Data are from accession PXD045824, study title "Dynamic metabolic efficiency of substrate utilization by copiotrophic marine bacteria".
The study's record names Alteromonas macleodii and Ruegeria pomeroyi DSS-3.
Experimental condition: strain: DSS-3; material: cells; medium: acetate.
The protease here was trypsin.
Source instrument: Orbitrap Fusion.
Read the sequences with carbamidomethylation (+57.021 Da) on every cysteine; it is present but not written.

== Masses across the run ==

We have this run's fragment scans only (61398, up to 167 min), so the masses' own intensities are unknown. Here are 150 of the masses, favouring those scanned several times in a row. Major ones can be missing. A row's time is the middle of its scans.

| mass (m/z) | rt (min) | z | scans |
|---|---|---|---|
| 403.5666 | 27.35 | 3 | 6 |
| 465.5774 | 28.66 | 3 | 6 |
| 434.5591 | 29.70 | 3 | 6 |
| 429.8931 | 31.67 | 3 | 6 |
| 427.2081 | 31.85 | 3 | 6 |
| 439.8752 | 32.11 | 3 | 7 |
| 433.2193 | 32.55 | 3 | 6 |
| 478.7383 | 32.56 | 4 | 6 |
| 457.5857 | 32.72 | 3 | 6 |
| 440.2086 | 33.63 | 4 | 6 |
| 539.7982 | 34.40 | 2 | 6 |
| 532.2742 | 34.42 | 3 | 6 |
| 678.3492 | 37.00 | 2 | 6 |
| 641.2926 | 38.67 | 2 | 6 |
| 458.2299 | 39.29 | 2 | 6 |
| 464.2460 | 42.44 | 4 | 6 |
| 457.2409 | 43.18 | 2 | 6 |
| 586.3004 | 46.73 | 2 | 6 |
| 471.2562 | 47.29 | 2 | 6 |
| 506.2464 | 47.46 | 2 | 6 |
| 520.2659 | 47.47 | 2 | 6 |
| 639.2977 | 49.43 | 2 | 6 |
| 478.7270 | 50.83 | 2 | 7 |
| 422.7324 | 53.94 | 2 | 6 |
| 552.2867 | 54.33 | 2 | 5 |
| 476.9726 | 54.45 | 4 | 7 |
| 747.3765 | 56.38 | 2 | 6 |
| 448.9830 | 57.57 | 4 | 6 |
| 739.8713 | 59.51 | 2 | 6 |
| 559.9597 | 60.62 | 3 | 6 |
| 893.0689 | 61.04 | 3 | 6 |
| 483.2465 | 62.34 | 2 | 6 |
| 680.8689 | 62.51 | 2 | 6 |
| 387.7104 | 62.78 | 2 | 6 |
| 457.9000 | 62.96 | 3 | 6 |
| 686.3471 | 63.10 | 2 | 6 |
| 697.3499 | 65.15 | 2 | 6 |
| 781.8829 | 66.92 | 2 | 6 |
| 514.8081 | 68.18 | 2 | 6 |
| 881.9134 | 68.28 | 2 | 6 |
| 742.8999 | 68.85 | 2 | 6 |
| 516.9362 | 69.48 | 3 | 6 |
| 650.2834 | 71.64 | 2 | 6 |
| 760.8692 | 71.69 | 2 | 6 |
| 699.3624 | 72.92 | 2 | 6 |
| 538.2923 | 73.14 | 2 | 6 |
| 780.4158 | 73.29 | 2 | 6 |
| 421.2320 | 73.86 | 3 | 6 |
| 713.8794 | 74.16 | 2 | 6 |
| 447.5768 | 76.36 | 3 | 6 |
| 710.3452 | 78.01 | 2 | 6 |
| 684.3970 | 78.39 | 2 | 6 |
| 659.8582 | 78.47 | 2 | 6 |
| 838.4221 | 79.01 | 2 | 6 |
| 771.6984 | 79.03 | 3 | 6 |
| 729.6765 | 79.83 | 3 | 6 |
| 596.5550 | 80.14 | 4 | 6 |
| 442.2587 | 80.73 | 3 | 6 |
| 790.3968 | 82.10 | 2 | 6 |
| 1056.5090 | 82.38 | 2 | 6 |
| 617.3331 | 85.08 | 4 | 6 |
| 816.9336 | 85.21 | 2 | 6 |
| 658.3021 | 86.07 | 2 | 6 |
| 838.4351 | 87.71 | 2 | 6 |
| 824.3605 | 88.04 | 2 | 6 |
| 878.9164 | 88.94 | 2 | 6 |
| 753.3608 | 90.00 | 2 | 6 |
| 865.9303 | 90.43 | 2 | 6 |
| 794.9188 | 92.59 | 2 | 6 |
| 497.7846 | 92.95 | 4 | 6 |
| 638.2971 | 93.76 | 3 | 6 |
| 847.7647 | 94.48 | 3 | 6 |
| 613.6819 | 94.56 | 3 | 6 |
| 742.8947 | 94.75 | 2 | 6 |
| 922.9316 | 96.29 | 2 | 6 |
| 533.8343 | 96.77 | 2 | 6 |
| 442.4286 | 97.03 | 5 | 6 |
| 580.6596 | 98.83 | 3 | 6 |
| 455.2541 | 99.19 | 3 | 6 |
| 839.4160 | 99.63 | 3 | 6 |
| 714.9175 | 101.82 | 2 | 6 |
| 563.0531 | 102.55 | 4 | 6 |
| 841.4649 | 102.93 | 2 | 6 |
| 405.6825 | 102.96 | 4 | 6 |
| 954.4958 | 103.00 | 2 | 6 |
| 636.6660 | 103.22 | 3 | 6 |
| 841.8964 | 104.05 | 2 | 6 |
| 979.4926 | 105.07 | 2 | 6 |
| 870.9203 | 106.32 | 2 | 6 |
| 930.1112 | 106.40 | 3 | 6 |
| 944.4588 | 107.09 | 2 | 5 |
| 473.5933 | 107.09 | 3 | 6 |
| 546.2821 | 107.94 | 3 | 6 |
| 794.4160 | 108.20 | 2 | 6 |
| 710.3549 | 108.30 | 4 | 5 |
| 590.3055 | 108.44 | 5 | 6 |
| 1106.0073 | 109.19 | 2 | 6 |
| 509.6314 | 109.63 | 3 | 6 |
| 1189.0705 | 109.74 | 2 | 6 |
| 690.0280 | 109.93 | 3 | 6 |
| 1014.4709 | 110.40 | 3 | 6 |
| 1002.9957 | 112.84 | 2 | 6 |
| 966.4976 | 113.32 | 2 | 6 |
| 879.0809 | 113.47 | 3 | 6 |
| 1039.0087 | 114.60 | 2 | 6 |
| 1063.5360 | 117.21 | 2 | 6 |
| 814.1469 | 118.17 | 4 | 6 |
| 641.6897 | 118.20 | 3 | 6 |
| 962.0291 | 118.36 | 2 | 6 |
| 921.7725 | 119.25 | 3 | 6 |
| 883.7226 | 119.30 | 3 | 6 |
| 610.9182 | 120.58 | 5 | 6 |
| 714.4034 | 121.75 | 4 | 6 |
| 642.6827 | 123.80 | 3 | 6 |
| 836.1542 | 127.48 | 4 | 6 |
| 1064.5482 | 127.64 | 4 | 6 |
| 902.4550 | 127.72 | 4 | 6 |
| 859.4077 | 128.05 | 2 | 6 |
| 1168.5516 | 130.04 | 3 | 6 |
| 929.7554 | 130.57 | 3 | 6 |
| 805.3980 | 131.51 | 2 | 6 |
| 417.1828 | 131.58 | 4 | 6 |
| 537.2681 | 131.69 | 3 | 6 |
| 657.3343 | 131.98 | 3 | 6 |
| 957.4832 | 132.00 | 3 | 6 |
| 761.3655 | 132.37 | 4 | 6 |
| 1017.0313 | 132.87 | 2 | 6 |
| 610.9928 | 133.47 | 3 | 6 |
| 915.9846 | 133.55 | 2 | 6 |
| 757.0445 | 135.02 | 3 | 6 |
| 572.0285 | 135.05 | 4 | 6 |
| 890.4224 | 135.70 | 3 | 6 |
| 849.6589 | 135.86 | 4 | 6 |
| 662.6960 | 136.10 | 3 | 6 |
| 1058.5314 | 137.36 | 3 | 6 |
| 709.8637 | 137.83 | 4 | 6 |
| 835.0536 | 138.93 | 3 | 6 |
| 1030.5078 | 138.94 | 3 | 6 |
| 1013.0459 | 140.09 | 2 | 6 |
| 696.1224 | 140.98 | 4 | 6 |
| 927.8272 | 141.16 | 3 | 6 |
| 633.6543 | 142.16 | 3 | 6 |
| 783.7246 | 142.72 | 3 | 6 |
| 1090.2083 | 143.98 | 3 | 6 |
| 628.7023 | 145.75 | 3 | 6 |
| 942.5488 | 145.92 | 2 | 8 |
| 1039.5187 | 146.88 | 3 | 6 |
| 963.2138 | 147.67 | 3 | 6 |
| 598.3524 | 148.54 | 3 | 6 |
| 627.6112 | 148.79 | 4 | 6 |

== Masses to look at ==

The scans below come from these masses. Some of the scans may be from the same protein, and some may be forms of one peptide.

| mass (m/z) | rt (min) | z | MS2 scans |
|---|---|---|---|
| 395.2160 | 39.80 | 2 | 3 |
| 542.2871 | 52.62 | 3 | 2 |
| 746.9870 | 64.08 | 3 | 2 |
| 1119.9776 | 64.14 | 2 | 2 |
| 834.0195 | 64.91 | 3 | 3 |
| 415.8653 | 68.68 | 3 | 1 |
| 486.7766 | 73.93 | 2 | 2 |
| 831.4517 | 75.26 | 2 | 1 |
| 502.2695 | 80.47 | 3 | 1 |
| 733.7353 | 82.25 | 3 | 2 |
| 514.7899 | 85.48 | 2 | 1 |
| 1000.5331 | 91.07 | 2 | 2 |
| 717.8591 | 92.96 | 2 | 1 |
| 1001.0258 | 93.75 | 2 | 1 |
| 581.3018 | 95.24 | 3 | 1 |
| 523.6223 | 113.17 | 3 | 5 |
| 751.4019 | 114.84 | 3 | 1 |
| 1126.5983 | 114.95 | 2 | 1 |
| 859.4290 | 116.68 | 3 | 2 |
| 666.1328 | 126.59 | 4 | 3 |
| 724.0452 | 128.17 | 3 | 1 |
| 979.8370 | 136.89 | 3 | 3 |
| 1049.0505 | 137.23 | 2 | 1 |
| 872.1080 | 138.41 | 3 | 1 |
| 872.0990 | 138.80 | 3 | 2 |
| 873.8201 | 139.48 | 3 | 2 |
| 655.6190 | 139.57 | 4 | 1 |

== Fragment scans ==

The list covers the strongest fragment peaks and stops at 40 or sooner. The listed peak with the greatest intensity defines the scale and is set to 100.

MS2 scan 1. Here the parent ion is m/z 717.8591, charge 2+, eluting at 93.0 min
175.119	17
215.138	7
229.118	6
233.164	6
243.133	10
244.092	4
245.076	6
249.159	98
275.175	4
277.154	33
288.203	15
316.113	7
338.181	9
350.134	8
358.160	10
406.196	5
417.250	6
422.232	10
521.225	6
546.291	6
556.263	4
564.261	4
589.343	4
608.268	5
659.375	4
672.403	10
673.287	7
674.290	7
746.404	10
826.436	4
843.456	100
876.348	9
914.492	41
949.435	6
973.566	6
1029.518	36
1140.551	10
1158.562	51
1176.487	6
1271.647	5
Marked peaks:
* 175.119 = y1
* 288.203 = y2
* 546.291 = y4
* 659.375 = y5
* 746.404 = y6
* 843.456 = y7
* 422.232 = y7^2
* 914.492 = y8
* 1029.518 = y9
* 1158.562 = y10
* 1271.647 = y11
* 277.154 = b2
* 406.196 = b3
* 521.225 = b4
* 826.436 = y7-17
* 1140.551 = y10-18
* 249.159 = a2
* 215.138 = internal-LE-28
* 243.133 = internal-LE
* 245.076 = internal-ED
* 316.113 = internal-EDA
* 358.160 = internal-LED
* 556.263 = internal-PSLEE
Proposed sequence: YLEDAPSLEELR - 99%
Protein: Arsenate reductase (arsC-1, Q5LPE0)

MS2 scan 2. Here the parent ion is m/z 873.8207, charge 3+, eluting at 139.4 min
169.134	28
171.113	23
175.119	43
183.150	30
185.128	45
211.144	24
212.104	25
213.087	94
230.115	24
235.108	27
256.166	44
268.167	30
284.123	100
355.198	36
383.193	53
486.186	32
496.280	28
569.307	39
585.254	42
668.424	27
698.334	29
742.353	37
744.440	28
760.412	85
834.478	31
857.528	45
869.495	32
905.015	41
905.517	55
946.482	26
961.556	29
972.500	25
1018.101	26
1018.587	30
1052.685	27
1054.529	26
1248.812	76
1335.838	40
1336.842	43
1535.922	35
Marked peaks:
* 1052.685 = y9
* 1248.812 = y11
* 1335.838 = y12
* 668.424 = y12^2
* 1535.922 = y14
* 869.495 = y16^2
* 905.015 = y17^2
* 961.556 = y18^2
* 1018.101 = y19^2
* 486.186 = b5
* 585.254 = b6
* 698.334 = b7
* 256.166 = internal-LAA
* 284.123 = internal-PDA
* 383.193 = internal-PDAV
* 496.280 = internal-PDAVL
* 905.517 = y17^2 iso1
* 1336.842 = y12 iso1
Proposed sequence: SDPDAVLLAAMAESPVLIERPLAIK - 90%
Protein: Arsenate reductase (arsC-1, Q5LPE0)

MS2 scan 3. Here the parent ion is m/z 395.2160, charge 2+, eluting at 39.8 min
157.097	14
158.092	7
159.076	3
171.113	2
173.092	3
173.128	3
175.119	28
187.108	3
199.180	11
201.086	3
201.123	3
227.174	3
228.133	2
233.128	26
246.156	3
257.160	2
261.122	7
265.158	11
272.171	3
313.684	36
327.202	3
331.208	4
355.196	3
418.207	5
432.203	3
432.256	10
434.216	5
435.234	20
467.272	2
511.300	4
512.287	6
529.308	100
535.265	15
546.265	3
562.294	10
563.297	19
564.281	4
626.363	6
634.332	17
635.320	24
Marked peaks:
* 175.119 = y1
* 331.208 = y3
* 432.256 = y4
* 529.308 = y5
* 265.158 = y5^2
* 626.363 = y6
* 313.684 = y6^2
* 261.122 = b2
* 158.092 = y1-17
* 257.160 = y2-17
* 511.300 = y5-18
* 512.287 = y5-17
* 233.128 = a2
* 157.097 = internal-GV
* 159.076 = internal-TG
* 355.196 = internal-PTGV
Proposed sequence: YPPTGVR - 99%
Protein: Hydroxypyruvate/pyruvate aldolase (SPO3686, Q5LM78)

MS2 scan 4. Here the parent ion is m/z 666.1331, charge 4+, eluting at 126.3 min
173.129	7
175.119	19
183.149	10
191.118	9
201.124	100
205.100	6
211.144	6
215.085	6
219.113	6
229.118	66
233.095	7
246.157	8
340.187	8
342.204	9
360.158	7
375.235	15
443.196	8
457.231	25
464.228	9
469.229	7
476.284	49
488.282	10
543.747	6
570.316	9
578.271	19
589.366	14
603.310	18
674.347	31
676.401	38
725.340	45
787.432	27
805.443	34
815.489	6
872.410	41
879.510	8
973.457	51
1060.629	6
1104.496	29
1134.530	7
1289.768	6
Marked peaks:
* 175.119 = y1
* 375.235 = y3
* 476.284 = y4
* 589.366 = y5
* 676.401 = y6
* 805.443 = y7
* 229.118 = b2
* 342.204 = b3
* 457.231 = b4
* 570.316 = b5
* 879.510 = b16^2
* 787.432 = y7-18
* 201.124 = a2
* 183.149 = internal-PL-28
* 211.144 = internal-PL
* 340.187 = internal-PIE
* 469.229 = internal-PIEE
Proposed sequence: DLLDIKPLGKPVPIEEVESITSIR - 99%
Protein: Glutamate synthase [NADPH] large chain (gltB, A0A850LJ66)

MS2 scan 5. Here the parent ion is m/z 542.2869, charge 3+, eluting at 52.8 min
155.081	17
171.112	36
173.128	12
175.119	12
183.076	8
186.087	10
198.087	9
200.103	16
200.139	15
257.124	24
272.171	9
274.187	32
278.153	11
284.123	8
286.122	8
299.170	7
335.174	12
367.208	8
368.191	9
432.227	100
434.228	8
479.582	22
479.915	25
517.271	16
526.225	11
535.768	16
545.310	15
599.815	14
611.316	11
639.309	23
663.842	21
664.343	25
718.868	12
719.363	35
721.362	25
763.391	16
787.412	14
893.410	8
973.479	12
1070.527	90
Marked peaks:
* 278.153 = y2
* 335.174 = y3
* 432.227 = y4
* 545.310 = y5
* 787.412 = y8
* 973.479 = y10
* 1070.527 = y11
* 535.768 = y11^2
* 599.815 = y12^2
* 663.842 = y14^2
* 763.391 = y16^2
* 171.112 = b2
* 299.170 = b3
* 718.868 = y15-18^2
* 719.363 = y15-17^2
* 155.081 = internal-PG
* 186.087 = internal-QG
* 200.103 = internal-AQ
* 200.139 = internal-AK
* 257.124 = internal-AQG
* 284.123 = internal-PGE
* 286.122 = internal-PGM
* 526.225 = internal-PGEGGQ
* 664.343 = y14^2 iso1
Proposed sequence: VAQGAKPGEGGQLPGMK - 99%
Protein: Glutamate synthase [NADPH] large chain (gltB, A0A850LJ66)

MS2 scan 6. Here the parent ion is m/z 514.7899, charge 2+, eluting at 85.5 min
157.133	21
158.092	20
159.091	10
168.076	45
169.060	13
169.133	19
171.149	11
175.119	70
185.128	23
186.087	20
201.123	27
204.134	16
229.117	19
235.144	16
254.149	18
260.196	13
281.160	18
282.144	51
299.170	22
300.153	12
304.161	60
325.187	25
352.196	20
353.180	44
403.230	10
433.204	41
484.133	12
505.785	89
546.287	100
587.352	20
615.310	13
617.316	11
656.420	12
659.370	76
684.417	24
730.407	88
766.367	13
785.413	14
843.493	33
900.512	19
Marked peaks:
* 175.119 = y1
* 304.161 = y2
* 433.204 = y3
* 546.287 = y4
* 659.370 = y5
* 730.407 = y6
* 843.493 = y7
* 900.512 = y8
* 186.087 = b2
* 299.170 = b3
* 168.076 = b2-18
* 169.060 = b2-17
* 281.160 = b3-18
* 282.144 = b3-17
* 352.196 = b4-18
* 353.180 = b4-17
* 158.092 = a2
* 505.785 = parent-18^2
* 157.133 = internal-LA-28
* 185.128 = internal-LA
Proposed sequence: QGLALLEER - 99%
Protein: Arsenate reductase (arsC-1, Q5LPE0)

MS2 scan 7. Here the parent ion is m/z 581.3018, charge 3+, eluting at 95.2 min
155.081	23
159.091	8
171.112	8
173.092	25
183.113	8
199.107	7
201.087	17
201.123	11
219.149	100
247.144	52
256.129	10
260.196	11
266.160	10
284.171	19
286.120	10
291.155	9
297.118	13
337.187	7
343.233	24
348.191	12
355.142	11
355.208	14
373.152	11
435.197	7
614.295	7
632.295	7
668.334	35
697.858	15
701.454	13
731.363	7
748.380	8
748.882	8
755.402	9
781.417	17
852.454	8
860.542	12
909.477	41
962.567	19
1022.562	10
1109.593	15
Marked peaks:
* 284.171 = y2
* 355.208 = y3
* 291.155 = y5^2
* 668.334 = y6
* 781.417 = y7
* 852.454 = y8
* 909.477 = y9
* 1022.562 = y10
* 1109.593 = y11
* 697.858 = y14^2
* 748.380 = y15^2
* 247.144 = b2
* 348.191 = b3
* 266.160 = y2-18
* 219.149 = a2
* 155.081 = internal-PG
* 171.112 = internal-LG
* 173.092 = internal-EA-28
* 183.113 = internal-VT-18
* 199.107 = internal-TP
* 201.087 = internal-EA
* 201.123 = internal-VT
* 256.129 = internal-TPG
* 286.120 = internal-PGM
* 373.152 = internal-PGMS
* 435.197 = internal-PEAH
* 748.882 = y15^2 iso1
Proposed sequence: FVTPGMSLGALSPEAHK - 99%
Protein: Glutamate synthase [NADPH] large chain (gltB, A0A850LJ66)

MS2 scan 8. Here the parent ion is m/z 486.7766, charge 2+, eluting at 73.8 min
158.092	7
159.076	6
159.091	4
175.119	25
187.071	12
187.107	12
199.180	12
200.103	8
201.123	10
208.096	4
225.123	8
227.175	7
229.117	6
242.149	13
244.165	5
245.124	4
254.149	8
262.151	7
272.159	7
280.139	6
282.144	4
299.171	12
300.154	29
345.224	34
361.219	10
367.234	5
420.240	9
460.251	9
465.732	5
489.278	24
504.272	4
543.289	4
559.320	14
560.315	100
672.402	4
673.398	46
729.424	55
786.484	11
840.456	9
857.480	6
Marked peaks:
* 175.119 = y1
* 262.151 = y2
* 361.219 = y3
* 489.278 = y4
* 560.315 = y5
* 673.398 = y6
* 786.484 = y7
* 187.071 = b2
* 300.154 = b3
* 158.092 = y1-17
* 245.124 = y2-17
* 543.289 = y5-17
* 282.144 = b3-18
* 159.076 = a2
* 272.159 = a3
* 187.107 = internal-VS
* 199.180 = internal-LL-28
* 200.103 = internal-AQ
* 201.123 = internal-DL-28
* 227.175 = internal-LL
* 229.117 = internal-DL
* 299.171 = internal-AQV
Proposed sequence: ADLLAQVSR - 99%
Protein: Glutamate synthase [NADPH] large chain (gltB, A0A850LJ66)

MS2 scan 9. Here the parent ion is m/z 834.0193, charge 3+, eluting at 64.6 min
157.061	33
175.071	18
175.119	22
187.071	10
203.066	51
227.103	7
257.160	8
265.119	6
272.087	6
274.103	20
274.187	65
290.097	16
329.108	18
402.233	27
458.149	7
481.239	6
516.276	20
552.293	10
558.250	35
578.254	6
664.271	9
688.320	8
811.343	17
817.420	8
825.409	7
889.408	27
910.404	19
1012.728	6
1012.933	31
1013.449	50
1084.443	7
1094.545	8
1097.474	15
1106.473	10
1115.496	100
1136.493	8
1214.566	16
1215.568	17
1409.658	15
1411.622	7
Marked peaks:
* 402.233 = y4
* 516.276 = y5
* 688.320 = y7
* 889.408 = y9
* 1115.496 = y11
* 558.250 = y11^2
* 1214.566 = y12
* 203.066 = b2
* 290.097 = b3
* 1097.474 = y11-18
* 272.087 = b3-18
* 329.108 = b4-18
* 458.149 = b5-18
* 175.071 = a2
* 187.071 = internal-GE
* 227.103 = internal-PE
* 274.103 = internal-SGE
* 552.293 = internal-PAHFV
* 1215.568 = y12 iso1
Proposed sequence: SDSGEGGEDPAHFVPESNGDNPSAK - 90%
Protein: Glutamate synthase [NADPH] large chain (gltB, A0A850LJ66)

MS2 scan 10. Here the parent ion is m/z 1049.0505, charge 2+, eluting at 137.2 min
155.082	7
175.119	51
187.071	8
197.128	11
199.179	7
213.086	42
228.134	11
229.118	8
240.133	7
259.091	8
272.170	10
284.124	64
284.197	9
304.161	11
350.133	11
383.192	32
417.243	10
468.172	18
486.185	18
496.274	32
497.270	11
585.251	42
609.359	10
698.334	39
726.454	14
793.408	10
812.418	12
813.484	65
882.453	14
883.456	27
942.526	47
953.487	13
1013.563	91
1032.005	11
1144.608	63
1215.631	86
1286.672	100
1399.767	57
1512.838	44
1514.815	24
Relative to scan 2, the neutral mass is about 522.35 Da lighter. The peaks in common include that scan's b5, b6 and b7. Shifted by that mass: scan 2's y11 to 726.454 (y6 here), y12 to 813.484 (y7 here), y14 to 1013.563 (y9 here).
Marked peaks:
* 175.119 = y1
* 304.161 = y2
* 417.243 = y3
* 726.454 = y6
* 813.484 = y7
* 942.526 = y8
* 1013.563 = y9
* 1144.608 = y10
* 1215.631 = y11
* 1286.672 = y12
* 1399.767 = y13
* 1512.838 = y14
* 486.185 = b5
* 585.251 = b6
* 698.334 = b7
* 882.453 = b9
* 953.487 = b10
* 468.172 = b5-18
* 793.408 = b8-18
* 187.071 = internal-DA
* 197.128 = internal-PV
* 213.086 = internal-DP
* 284.124 = internal-PDA
* 284.197 = internal-AVL
* 383.192 = internal-PDAV
* 496.274 = internal-PDAVL
* 609.359 = internal-PDAVLL
Proposed sequence: SDPDAVLLAAMAESPVLIER - 99%
Protein: Arsenate reductase (arsC-1, Q5LPE0)

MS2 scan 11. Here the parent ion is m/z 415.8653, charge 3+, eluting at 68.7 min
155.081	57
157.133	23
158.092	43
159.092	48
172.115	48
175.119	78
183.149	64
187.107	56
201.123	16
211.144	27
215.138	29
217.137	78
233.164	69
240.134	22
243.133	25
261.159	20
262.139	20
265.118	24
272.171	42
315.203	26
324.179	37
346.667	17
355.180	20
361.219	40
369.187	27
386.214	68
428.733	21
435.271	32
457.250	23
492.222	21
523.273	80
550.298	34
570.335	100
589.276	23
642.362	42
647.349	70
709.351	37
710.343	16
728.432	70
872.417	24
Marked peaks:
* 175.119 = y1
* 272.171 = y2
* 386.214 = y3
* 523.273 = y4
* 262.139 = y4^2
* 709.351 = y5
* 355.180 = y5^2
* 872.417 = y6
* 158.092 = y1-17
* 369.187 = y3-17
* 346.667 = y5-17^2
* 492.222 = y7-18^2
* 217.137 = a2
* 159.092 = imm W
Proposed sequence: MIEYWHNPR - 99%
Protein: Arsenate reductase (arsC-1, Q5LPE0)

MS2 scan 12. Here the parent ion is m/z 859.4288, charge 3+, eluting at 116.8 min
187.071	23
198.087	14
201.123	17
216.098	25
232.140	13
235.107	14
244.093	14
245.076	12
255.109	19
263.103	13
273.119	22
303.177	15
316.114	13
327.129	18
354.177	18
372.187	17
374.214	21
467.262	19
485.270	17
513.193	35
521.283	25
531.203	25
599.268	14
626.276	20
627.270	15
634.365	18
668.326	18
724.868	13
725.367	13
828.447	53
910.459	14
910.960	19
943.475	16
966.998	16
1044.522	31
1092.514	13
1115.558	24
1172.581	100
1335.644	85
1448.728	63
Marked peaks:
* 232.140 = y2
* 303.177 = y3
* 374.214 = y4
* 521.283 = y5
* 634.365 = y6
* 828.447 = y8
* 943.475 = y9
* 1044.522 = y10
* 1115.558 = y11
* 1172.581 = y12
* 1335.644 = y13
* 668.326 = y13^2
* 1448.728 = y14
* 724.868 = y14^2
* 910.459 = y18^2
* 966.998 = y19^2
* 187.071 = b2
* 316.114 = b3
* 531.203 = b5
* 513.193 = b5-18
* 626.276 = b6-18
* 198.087 = internal-NT-18
* 201.123 = internal-TV
* 216.098 = internal-NT
* 244.093 = internal-EN
* 245.076 = internal-DE
* 255.109 = internal-GNT-18
* 273.119 = internal-GNT
* 372.187 = internal-GNTV
* 725.367 = y14^2 iso1
* 910.960 = y18^2 iso1
Proposed sequence: ADENTIIGNTVLYGATDGHLFAAGR - 99%
Protein: Glutamate synthase [NADPH] large chain (gltB, A0A850LJ66)

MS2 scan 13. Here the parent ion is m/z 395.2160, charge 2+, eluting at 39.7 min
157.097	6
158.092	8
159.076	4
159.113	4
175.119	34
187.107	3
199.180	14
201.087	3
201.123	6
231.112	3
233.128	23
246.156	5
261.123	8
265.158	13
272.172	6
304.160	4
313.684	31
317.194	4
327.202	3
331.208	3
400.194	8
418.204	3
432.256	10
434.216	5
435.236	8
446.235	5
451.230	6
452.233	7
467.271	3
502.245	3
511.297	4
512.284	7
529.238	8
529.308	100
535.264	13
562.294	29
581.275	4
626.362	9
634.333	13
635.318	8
Same precursor as scan 3 and at about the same time. Shared peaks include scan 3's b2, y1, y3, y4, y5, y5^2, y6 and y6^2.
Marked peaks:
* 175.119 = y1
* 331.208 = y3
* 432.256 = y4
* 529.308 = y5
* 265.158 = y5^2
* 626.362 = y6
* 313.684 = y6^2
* 261.123 = b2
* 158.092 = y1-17
* 511.297 = y5-18
* 512.284 = y5-17
* 233.128 = a2
* 157.097 = internal-GV
* 159.076 = internal-TG
Proposed sequence: YPPTGVR - 99%
Protein: Hydroxypyruvate/pyruvate aldolase (SPO3686, Q5LM78)

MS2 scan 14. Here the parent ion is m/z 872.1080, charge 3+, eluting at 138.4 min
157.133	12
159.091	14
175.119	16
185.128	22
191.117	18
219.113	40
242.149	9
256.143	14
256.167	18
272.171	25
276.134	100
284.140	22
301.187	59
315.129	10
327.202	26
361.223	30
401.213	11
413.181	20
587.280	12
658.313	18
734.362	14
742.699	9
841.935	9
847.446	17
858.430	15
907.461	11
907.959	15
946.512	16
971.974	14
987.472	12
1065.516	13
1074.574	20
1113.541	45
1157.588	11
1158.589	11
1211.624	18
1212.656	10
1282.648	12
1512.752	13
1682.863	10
Marked peaks:
* 175.119 = y1
* 734.362 = y6
* 847.446 = y7
* 946.512 = y8
* 1074.574 = y9
* 1211.624 = y10
* 1512.752 = y13
* 1682.863 = y15
* 841.935 = y15^2
* 907.461 = y16^2
* 971.974 = y17^2
* 1113.541 = y19^2
* 219.113 = b2
* 276.134 = b3
* 191.117 = a2
* 242.149 = internal-AGL
* 256.143 = internal-PW-28
* 284.140 = internal-PW
* 413.181 = internal-PWE
* 159.091 = imm W
* 907.959 = y16^2 iso1
Proposed sequence: FAGLPWEMGLTEAHQVLSMNNLR - 90%
Protein: Glutamate synthase [NADPH] large chain (gltB, A0A850LJ66)
Probable co-eluting peptide: ADQINTLEELSAVAGLESLAADEPR [z=3] - y2 272.171, b3 315.129, y3 401.213, y5 587.280, y6 658.313, y8 858.430, y9 987.472

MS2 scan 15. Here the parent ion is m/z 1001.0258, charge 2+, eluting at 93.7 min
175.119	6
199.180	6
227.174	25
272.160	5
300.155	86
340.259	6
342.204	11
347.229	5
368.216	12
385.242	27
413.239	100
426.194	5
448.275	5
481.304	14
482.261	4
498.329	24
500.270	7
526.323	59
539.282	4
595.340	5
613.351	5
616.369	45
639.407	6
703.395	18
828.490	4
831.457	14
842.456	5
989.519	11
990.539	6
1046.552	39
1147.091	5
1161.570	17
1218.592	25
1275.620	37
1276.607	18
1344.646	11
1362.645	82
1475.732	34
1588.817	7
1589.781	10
Marked peaks:
* 347.229 = y3
* 448.275 = y4
* 616.369 = y6
* 703.395 = y7
* 831.457 = y9
* 989.519 = y11
* 1046.552 = y12
* 1161.570 = y13
* 1218.592 = y14
* 1275.620 = y15
* 1362.645 = y16
* 1475.732 = y17
* 1588.817 = y18
* 300.155 = b3
* 413.239 = b4
* 526.323 = b5
* 639.407 = b6
* 1344.646 = y16-18
* 842.456 = y19-18^2
* 272.160 = a3
* 385.242 = a4
* 498.329 = a5
* 199.180 = internal-II-28
* 227.174 = internal-II
* 340.259 = internal-IIL
* 342.204 = internal-DII
Proposed sequence: ADIILISGGN(deam)GGTGASPATSIK - 99%
Protein: Glutamate synthase [NADPH] large chain (gltB, A0A850LJ66)

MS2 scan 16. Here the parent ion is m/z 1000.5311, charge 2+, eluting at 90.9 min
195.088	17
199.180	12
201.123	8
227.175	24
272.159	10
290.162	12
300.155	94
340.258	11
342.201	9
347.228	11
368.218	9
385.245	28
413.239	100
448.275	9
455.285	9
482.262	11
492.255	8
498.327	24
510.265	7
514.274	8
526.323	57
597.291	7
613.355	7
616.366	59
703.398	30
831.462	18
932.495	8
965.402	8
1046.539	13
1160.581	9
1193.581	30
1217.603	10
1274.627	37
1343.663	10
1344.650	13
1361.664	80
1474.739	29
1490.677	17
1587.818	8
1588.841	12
Relative to scan 15, this peptide measures about 0.99 Da lighter. Recurring here: that scan's b4, b5, y3, y4, y6, y7, y9 and y12. Moved by the same mass: scan 15's y13 to 1160.581, y14 to 1217.603, y15 to 1274.627, y16 to 1361.664, y17 to 1474.739.
Marked peaks:
* 347.228 = y3
* 448.275 = y4
* 616.366 = y6
* 703.398 = y7
* 831.462 = y9
* 932.495 = y10
* 1046.539 = y12
* 1160.581 = y13
* 1217.603 = y14
* 1274.627 = y15
* 1361.664 = y16
* 1474.739 = y17
* 1587.818 = y18
* 300.155 = b3
* 413.239 = b4
* 526.323 = b5
* 1343.663 = y16-18
* 1344.650 = y16-17
* 272.159 = a3
* 385.245 = a4
* 498.327 = a5
* 199.180 = internal-II-28
* 201.123 = internal-IS
* 227.175 = internal-II
* 340.258 = internal-IIL
* 342.201 = internal-DII
* 455.285 = internal-DIIL
Proposed sequence: ADIILISGGNGGTGASPATSIK - 99%
Protein: Glutamate synthase [NADPH] large chain (gltB, A0A850LJ66)

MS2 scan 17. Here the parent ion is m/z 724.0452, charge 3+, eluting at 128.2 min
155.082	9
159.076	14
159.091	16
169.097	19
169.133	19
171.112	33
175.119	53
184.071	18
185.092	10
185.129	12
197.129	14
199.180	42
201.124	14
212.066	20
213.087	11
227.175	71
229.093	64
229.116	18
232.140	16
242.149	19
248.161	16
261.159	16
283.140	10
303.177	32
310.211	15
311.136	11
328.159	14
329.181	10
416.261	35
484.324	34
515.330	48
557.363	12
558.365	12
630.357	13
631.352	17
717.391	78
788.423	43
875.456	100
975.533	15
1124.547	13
Marked peaks: none made
Proposed sequence: unidentified

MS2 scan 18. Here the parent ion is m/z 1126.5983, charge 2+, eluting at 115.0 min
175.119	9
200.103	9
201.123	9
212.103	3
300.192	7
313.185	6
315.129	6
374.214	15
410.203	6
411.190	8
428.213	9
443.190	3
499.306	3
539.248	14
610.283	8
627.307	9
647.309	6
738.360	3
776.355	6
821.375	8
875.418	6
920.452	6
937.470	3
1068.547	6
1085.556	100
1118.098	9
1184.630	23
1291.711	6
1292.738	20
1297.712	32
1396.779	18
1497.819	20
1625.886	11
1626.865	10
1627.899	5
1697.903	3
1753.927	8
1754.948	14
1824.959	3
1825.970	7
Marked peaks:
* 175.119 = y1
* 374.214 = y3
* 647.309 = y6
* 776.355 = y7
* 875.418 = y8
* 1085.556 = y10
* 1184.630 = y11
* 1297.712 = y12
* 1396.779 = y13
* 1497.819 = y14
* 1625.886 = y15
* 1753.927 = y17
* 1824.959 = y18
* 200.103 = b2
* 313.185 = b3
* 428.213 = b4
* 627.307 = b7
* 410.203 = b4-18
* 411.190 = b4-17
* 539.248 = b6-17
* 610.283 = b7-17
* 937.470 = b10-18
* 1118.098 = parent-17^2
* 201.123 = internal-TV
* 315.129 = internal-ADQ
Proposed sequence: QALDAGAQTVLVPIVESADQAR - 99%
Protein: Hydroxypyruvate/pyruvate aldolase (SPO3686, Q5LM78)

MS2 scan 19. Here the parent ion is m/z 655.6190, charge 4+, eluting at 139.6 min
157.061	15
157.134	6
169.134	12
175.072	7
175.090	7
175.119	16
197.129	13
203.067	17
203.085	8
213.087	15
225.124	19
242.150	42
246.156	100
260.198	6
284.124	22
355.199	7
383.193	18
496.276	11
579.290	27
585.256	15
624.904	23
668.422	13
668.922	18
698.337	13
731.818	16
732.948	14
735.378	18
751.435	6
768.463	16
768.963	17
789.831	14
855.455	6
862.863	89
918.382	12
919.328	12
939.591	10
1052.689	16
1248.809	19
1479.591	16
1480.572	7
Same neutral mass as scan 2, at another charge and at about the same time. The peaks in common include that scan's b6, b7, y9, y11 and y12^2.
Marked peaks:
* 260.198 = y2
* 939.591 = y8
* 1052.689 = y9
* 1248.809 = y11
* 624.904 = y11^2
* 668.422 = y12^2
* 732.948 = y13^2
* 768.463 = y14^2
* 203.067 = b2
* 585.256 = b6
* 698.337 = b7
* 175.072 = a2
* 284.124 = internal-PDA
* 383.193 = internal-PDAV
* 496.276 = internal-PDAVL
* 668.922 = y12^2 iso1
* 768.963 = y14^2 iso1
Proposed sequence: SDPDAVLLAAMAESPVLIERPLAIK - 90%
Protein: Arsenate reductase (arsC-1, Q5LPE0)

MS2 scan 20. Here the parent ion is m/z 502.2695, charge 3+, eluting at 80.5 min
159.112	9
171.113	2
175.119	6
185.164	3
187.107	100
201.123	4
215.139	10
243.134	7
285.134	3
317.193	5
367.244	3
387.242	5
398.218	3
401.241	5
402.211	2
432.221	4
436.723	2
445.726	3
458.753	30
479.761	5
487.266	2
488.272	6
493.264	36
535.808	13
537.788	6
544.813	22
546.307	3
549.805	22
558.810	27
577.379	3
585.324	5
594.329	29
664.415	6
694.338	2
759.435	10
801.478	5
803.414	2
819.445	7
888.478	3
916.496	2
Marked peaks:
* 187.107 = y2
* 432.221 = y12^3
* 367.244 = b3
* 577.379 = b5
* 664.415 = b6
* 801.478 = b7
* 401.241 = b7^2
* 916.496 = b8
* 458.753 = b8^2
* 558.810 = b10^2
* 594.329 = b11^2
* 175.119 = b3-18^2
* 493.264 = b9-18^2
* 549.805 = b10-18^2
* 585.324 = b11-18^2
* 201.123 = internal-LS
Proposed sequence: LPRPLSHDSLAMPA - 99%
Protein: Glutamate synthase [NADPH] large chain (gltB, A0A850LJ66)

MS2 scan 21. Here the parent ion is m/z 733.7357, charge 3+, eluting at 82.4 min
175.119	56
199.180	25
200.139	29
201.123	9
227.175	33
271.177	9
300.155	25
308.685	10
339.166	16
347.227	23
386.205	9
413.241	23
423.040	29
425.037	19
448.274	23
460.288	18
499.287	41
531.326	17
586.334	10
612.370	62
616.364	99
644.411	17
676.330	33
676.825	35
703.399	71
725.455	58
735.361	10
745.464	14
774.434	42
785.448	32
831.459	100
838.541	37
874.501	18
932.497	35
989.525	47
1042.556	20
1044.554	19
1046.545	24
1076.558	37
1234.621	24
Compared with scan 16, this peptide measures about 199.14 Da heavier. The peaks in common include scan 16's y3, y4, y6, y7, y9, y10 and y12. Moved by the same mass: scan 16's b3 to 499.287 (b5 here), b4 to 612.370 (b6 here), b5 to 725.455 (b7 here).
Marked peaks:
* 347.227 = y3
* 448.274 = y4
* 616.364 = y6
* 308.685 = y6^2
* 703.399 = y7
* 774.434 = y8
* 831.459 = y9
* 932.497 = y10
* 989.525 = y11
* 1046.545 = y12
* 200.139 = b2
* 271.177 = b3
* 386.205 = b4
* 499.287 = b5
* 612.370 = b6
* 725.455 = b7
* 838.541 = b8
* 199.180 = internal-II-28
* 201.123 = internal-IS
* 227.175 = internal-II
* 300.155 = internal-ADI
* 413.241 = internal-ADII
Proposed sequence: AKADIILISGGNGGTGASPATSIK - 99%
Protein: Glutamate synthase [NADPH] large chain (gltB, A0A850LJ66)

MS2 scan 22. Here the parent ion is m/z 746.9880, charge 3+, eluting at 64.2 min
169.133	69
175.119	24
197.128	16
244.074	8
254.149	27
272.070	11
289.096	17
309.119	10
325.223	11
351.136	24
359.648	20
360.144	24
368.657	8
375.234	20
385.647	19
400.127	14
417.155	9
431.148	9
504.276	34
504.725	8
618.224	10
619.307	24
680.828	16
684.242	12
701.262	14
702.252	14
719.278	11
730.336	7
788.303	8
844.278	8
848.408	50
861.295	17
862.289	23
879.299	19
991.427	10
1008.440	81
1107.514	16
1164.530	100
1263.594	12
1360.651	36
Marked peaks:
* 175.119 = y1
* 375.234 = y3
* 504.276 = y4
* 619.307 = y5
* 848.408 = y7
* 1008.440 = y8
* 504.725 = y8^2
* 1107.514 = y9
* 1164.530 = y10
* 1263.594 = y11
* 1360.651 = y12
* 680.828 = y12^2
* 289.096 = b2
* 417.155 = b3
* 618.224 = b5
* 719.278 = b6
* 879.299 = b7
* 730.336 = y6-17
* 272.070 = b2-17
* 400.127 = b3-17
* 701.262 = b6-18
* 702.252 = b6-17
* 861.295 = b7-18
* 862.289 = b7-17
* 169.133 = internal-PV-28
* 197.128 = internal-PV
* 254.149 = internal-PVG
Proposed sequence: QCQSNTCPVGVCTQDESLR - 99%
Protein: Glutamate synthase [NADPH] large chain (gltB, A0A850LJ66)

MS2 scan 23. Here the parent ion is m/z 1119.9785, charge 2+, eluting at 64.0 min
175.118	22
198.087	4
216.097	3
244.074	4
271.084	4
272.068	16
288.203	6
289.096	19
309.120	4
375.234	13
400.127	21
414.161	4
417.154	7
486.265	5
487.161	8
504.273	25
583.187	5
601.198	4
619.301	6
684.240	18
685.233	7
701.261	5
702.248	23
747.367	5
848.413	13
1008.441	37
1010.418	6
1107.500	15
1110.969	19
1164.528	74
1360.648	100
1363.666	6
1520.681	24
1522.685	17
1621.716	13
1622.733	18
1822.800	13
The same neutral mass as scan 22, in a different charge state and at about the same time. Recurring here: scan 22's y3, y4, y5, y7, y8, y9, y10 and y12.
Marked peaks:
* 175.118 = y1
* 288.203 = y2
* 375.234 = y3
* 504.273 = y4
* 619.301 = y5
* 747.367 = y6
* 848.413 = y7
* 1008.441 = y8
* 1107.500 = y9
* 1164.528 = y10
* 1360.648 = y12
* 1520.681 = y13
* 1621.716 = y14
* 1822.800 = y16
* 289.096 = b2
* 417.154 = b3
* 486.265 = y4-18
* 271.084 = b2-18
* 272.068 = b2-17
* 400.127 = b3-17
* 487.161 = b4-17
* 601.198 = b5-17
* 701.261 = b6-18
* 702.248 = b6-17
* 1110.969 = parent-18^2
* 198.087 = internal-QS-18
* 216.097 = internal-QS
Proposed sequence: QCQSNTCPVGVCTQDESLR - 99%
Protein: Glutamate synthase [NADPH] large chain (gltB, A0A850LJ66)

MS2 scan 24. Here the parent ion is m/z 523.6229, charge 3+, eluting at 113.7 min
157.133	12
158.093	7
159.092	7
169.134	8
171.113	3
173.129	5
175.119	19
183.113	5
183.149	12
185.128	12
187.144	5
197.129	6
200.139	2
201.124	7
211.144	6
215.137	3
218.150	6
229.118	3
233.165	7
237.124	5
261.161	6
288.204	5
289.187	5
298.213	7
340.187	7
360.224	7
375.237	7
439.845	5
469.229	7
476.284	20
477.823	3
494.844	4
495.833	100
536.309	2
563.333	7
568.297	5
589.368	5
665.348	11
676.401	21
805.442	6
Against scan 4, the neutral mass is about 1092.66 Da lighter. Recurring here: scan 4's y1, y3, y4, y5, y6 and y7.
Marked peaks:
* 175.119 = y1
* 288.204 = y2
* 375.237 = y3
* 476.284 = y4
* 589.368 = y5
* 676.401 = y6
* 805.442 = y7
* 197.129 = b2
* 536.309 = b5
* 665.348 = b6
* 158.093 = y1-17
* 169.134 = a2
* 340.187 = internal-PIE
* 469.229 = internal-PIEE
* 568.297 = internal-PIEEV
Proposed sequence: PVPIEEVESITSIR - 99%
Protein: Glutamate synthase [NADPH] large chain (gltB, A0A850LJ66)

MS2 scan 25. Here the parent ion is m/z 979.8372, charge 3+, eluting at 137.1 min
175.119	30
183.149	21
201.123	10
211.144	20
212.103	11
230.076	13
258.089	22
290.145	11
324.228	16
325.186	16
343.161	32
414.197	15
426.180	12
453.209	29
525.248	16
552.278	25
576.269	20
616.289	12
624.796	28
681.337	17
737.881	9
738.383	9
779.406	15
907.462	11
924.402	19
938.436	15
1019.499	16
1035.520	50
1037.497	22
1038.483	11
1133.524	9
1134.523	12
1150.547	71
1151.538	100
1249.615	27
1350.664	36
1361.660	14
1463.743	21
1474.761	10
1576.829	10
Marked peaks:
* 175.119 = y1
* 290.145 = y2
* 453.209 = y3
* 552.278 = y4
* 779.406 = y6
* 907.462 = y7
* 1035.520 = y9
* 1150.547 = y10
* 1249.615 = y11
* 1350.664 = y12
* 1463.743 = y13
* 1576.829 = y14
* 924.402 = b9
* 1037.497 = b10
* 1151.538 = b11
* 576.269 = b11^2
* 624.796 = b12^2
* 1361.660 = b13
* 681.337 = b13^2
* 1474.761 = b14
* 737.881 = b14^2
* 1133.524 = b11-18
* 616.289 = b12-17^2
* 183.149 = internal-PL-28
* 201.123 = internal-TV
* 211.144 = internal-PL
* 212.103 = internal-NP
* 324.228 = internal-PLL
* 325.186 = internal-LNP
* 738.383 = b14^2 iso1
* 1134.523 = b11-18 iso1
Proposed sequence: GSAHLDDLDLNPLLITVDGAQNIVYDR - 99%
Protein: Glutamate synthase [NADPH] large chain (gltB, A0A850LJ66)
Probable co-eluting peptide: NDLAPCPAVPNLFSIVDD [z=2] - b2 230.076, b3 343.161, b4 414.197, b9 938.436, y9 1019.499

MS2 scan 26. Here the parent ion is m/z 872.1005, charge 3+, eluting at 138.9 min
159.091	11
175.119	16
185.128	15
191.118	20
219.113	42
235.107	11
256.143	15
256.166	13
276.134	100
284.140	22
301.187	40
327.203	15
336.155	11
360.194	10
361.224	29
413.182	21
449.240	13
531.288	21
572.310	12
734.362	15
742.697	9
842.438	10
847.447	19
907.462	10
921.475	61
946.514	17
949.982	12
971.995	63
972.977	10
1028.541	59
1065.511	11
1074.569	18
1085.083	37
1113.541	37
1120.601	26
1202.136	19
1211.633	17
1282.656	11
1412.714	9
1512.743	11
Same precursor as scan 14. Recurring here: scan 14's y6, y7, y8, y9, y10, y13, y16^2 and y19^2.
Marked peaks:
* 175.119 = y1
* 734.362 = y6
* 847.447 = y7
* 946.514 = y8
* 1074.569 = y9
* 1211.633 = y10
* 1282.656 = y11
* 1512.743 = y13
* 907.462 = y16^2
* 1113.541 = y19^2
* 219.113 = b2
* 276.134 = b3
* 191.118 = a2
* 256.143 = internal-PW-28
* 284.140 = internal-PW
* 413.182 = internal-PWE
* 159.091 = imm W
Proposed sequence: FAGLPWEMGLTEAHQVLSMNNLR - 99%
Protein: Glutamate synthase [NADPH] large chain (gltB, A0A850LJ66)

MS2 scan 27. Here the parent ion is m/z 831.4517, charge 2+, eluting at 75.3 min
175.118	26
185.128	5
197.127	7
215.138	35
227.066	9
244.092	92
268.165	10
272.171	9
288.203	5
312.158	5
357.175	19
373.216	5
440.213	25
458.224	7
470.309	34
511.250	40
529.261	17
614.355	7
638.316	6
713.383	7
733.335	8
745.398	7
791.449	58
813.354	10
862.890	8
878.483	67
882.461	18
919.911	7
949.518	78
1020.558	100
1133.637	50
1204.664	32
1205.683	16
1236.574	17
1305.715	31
Marked peaks:
* 175.118 = y1
* 470.309 = y4
* 791.449 = y7
* 878.483 = y8
* 949.518 = y9
* 1020.558 = y10
* 1133.637 = y11
* 1204.664 = y12
* 1305.715 = y13
* 244.092 = b2
* 357.175 = b3
* 458.224 = b4
* 529.261 = b5
* 713.383 = b7
* 227.066 = b2-17
* 440.213 = b4-18
* 511.250 = b5-18
* 185.128 = internal-AL
* 197.127 = internal-PV
* 215.138 = internal-LT
Proposed sequence: DQLTALAASPSHPVVR - 99%
Protein: Hydroxypyruvate/pyruvate aldolase (SPO3686, Q5LM78)
Probable co-eluting peptide: ELADNLNVCTQCGHHMQITPR [z=3] - y2 272.171, y3 373.216, y6 745.398, y7 882.461, y10 1236.574

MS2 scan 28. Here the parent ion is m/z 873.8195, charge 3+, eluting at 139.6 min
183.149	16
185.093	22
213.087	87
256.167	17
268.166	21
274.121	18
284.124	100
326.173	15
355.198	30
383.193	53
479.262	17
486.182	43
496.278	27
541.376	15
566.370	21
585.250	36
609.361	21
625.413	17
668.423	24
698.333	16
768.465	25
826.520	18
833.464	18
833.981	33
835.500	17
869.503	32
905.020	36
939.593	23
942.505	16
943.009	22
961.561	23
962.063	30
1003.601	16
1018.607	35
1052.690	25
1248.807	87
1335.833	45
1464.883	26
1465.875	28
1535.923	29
The same precursor as scan 2 and at about the same time. Shared peaks include that scan's y9, y11, y12, y12^2, y14, y16^2, y17^2 and y18^2.
Marked peaks:
* 541.376 = y5
* 826.520 = y7
* 939.593 = y8
* 1052.690 = y9
* 1248.807 = y11
* 1335.833 = y12
* 668.423 = y12^2
* 1464.883 = y13
* 1535.923 = y14
* 768.465 = y14^2
* 833.981 = y15^2
* 869.503 = y16^2
* 905.020 = y17^2
* 961.561 = y18^2
* 486.182 = b5
* 585.250 = b6
* 698.333 = b7
* 185.093 = internal-SP
* 213.087 = internal-DP
* 256.167 = internal-LAA
* 274.121 = internal-AAM
* 284.124 = internal-PDA
* 383.193 = internal-PDAV
* 496.278 = internal-PDAVL
* 609.361 = internal-PDAVLL
* 962.063 = y18^2 iso1
* 1465.875 = y13 iso1
Proposed sequence: SDPDAVLLAAMAESPVLIERPLAIK - 99%
Protein: Arsenate reductase (arsC-1, Q5LPE0)

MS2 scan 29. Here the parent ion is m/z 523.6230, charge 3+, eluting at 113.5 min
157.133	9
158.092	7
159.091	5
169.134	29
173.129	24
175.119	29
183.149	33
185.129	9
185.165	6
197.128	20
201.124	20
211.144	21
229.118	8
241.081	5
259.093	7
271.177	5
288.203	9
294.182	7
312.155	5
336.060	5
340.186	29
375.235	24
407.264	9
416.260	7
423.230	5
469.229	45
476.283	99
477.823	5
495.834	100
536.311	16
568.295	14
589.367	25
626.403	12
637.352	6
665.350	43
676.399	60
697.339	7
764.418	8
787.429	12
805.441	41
The same precursor as scan 24 and at about the same time. Shared peaks include scan 24's b6, y1, y2, y3, y4, y5, y6 and y7.
Marked peaks:
* 175.119 = y1
* 288.203 = y2
* 375.235 = y3
* 476.283 = y4
* 589.367 = y5
* 676.399 = y6
* 805.441 = y7
* 197.128 = b2
* 294.182 = b3
* 407.264 = b4
* 536.311 = b5
* 665.350 = b6
* 764.418 = b7
* 158.092 = y1-17
* 271.177 = y2-17
* 787.429 = y7-18
* 169.134 = a2
* 637.352 = a6
* 173.129 = internal-SI-28
* 183.149 = internal-PI-28
* 201.124 = internal-SI
* 211.144 = internal-PI
* 229.118 = internal-EV
* 241.081 = internal-EE-18
* 259.093 = internal-EE
* 340.186 = internal-PIE
* 469.229 = internal-PIEE
* 568.295 = internal-PIEEV
* 697.339 = internal-PIEEVE
Proposed sequence: PVPIEEVESITSIR - 99%
Protein: Glutamate synthase [NADPH] large chain (gltB, A0A850LJ66)

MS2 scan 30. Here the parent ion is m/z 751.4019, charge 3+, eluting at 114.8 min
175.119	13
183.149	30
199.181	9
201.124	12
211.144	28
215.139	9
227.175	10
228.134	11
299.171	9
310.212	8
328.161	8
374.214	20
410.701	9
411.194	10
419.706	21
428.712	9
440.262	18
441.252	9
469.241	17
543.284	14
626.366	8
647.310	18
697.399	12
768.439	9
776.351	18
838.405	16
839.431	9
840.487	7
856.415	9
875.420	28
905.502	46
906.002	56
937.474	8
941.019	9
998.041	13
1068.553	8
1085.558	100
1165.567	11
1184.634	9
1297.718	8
Same neutral mass as scan 18, at another charge and at about the same time. Recurring here: scan 18's y1, y3, y6, y7, y8, y10, y11 and y12.
Marked peaks:
* 175.119 = y1
* 374.214 = y3
* 647.310 = y6
* 776.351 = y7
* 875.420 = y8
* 1085.558 = y10
* 543.284 = y10^2
* 1184.634 = y11
* 1297.718 = y12
* 856.415 = b9
* 838.405 = b9-18
* 937.474 = b10-18
* 183.149 = internal-PI-28
* 201.124 = internal-TV
* 211.144 = internal-PI
* 310.212 = internal-LVP
* 328.161 = internal-AGAQ
Proposed sequence: QALDAGAQTVLVPIVESADQAR - 90%
Protein: Hydroxypyruvate/pyruvate aldolase (SPO3686, Q5LM78)

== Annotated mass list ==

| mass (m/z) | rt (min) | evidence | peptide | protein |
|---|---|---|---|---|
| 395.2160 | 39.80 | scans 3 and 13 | YPPTGVR | Hydroxypyruvate/pyruvate aldolase (Q5LM78) |
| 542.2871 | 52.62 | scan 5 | VAQGAKPGEGGQLPGMK | gltB |
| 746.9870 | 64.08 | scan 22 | QCQSNTCPVGVCTQDESLR | gltB |
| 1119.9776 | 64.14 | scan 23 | QCQSNTCPVGVCTQDESLR | gltB |
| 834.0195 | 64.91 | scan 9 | SDSGEGGEDPAHFVPESNGDNPSAK | gltB |
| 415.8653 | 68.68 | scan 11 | MIEYWHNPR | arsC-1 |
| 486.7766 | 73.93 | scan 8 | ADLLAQVSR | gltB |
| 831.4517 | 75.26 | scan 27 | DQLTALAASPSHPVVR | Hydroxypyruvate/pyruvate aldolase (Q5LM78) |
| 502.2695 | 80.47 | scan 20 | LPRPLSHDSLAMPA | gltB |
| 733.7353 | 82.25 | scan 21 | AKADIILISGGNGGTGASPATSIK | gltB |
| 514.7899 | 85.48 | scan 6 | QGLALLEER | arsC-1 |
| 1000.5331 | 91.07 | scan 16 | ADIILISGGNGGTGASPATSIK | gltB |
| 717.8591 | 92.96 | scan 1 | YLEDAPSLEELR | arsC-1 |
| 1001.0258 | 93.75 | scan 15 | ADIILISGGN(deam)GGTGASPATSIK | gltB |
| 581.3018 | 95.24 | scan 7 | FVTPGMSLGALSPEAHK | gltB |
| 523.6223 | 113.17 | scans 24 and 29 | PVPIEEVESITSIR | gltB |
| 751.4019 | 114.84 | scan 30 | QALDAGAQTVLVPIVESADQAR | Hydroxypyruvate/pyruvate aldolase (Q5LM78) |
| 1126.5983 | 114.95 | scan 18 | QALDAGAQTVLVPIVESADQAR | Hydroxypyruvate/pyruvate aldolase (Q5LM78) |
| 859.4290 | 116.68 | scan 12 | ADENTIIGNTVLYGATDGHLFAAGR | gltB |
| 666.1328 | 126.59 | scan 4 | DLLDIKPLGKPVPIEEVESITSIR | gltB |
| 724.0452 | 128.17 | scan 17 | unlabelled | - |
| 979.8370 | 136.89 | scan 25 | GSAHLDDLDLNPLLITVDGAQNIVYDR | gltB |
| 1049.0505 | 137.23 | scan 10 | SDPDAVLLAAMAESPVLIER | arsC-1 |
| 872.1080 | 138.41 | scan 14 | FAGLPWEMGLTEAHQVLSMNNLR | gltB |
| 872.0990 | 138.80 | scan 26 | FAGLPWEMGLTEAHQVLSMNNLR | gltB |
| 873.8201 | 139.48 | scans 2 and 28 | SDPDAVLLAAMAESPVLIERPLAIK | arsC-1 |
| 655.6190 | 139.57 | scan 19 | SDPDAVLLAAMAESPVLIERPLAIK | arsC-1 |

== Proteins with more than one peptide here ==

- Scans 1, 2, 6, 10, 11, 19 and 28: 5 peptides of Arsenate reductase (arsC-1, Q5LPE0). These scans cover residues 1-9, 15-23, 32-43 and 72-96 of its 114 residues.
- Scans 3, 13, 18, 27 and 30: 3 peptides of Hydroxypyruvate/pyruvate aldolase (SPO3686, Q5LM78). These scans cover residues 58-73, 84-105 and 113-119 of its 256 residues.
- Scans 4, 5, 7, 8, 9, 12, 14, 15, 16, 20, 21, 22, 23, 24, 25, 26 and 29: 13 peptides of Glutamate synthase [NADPH] large chain (gltB, A0A850LJ66). These scans cover residues 856-879, 882-898, 911-935, 961-977, 1045-1091, 1136-1154, 1194-1229, 1347-1371 and 1496-1509 of its 1510 residues.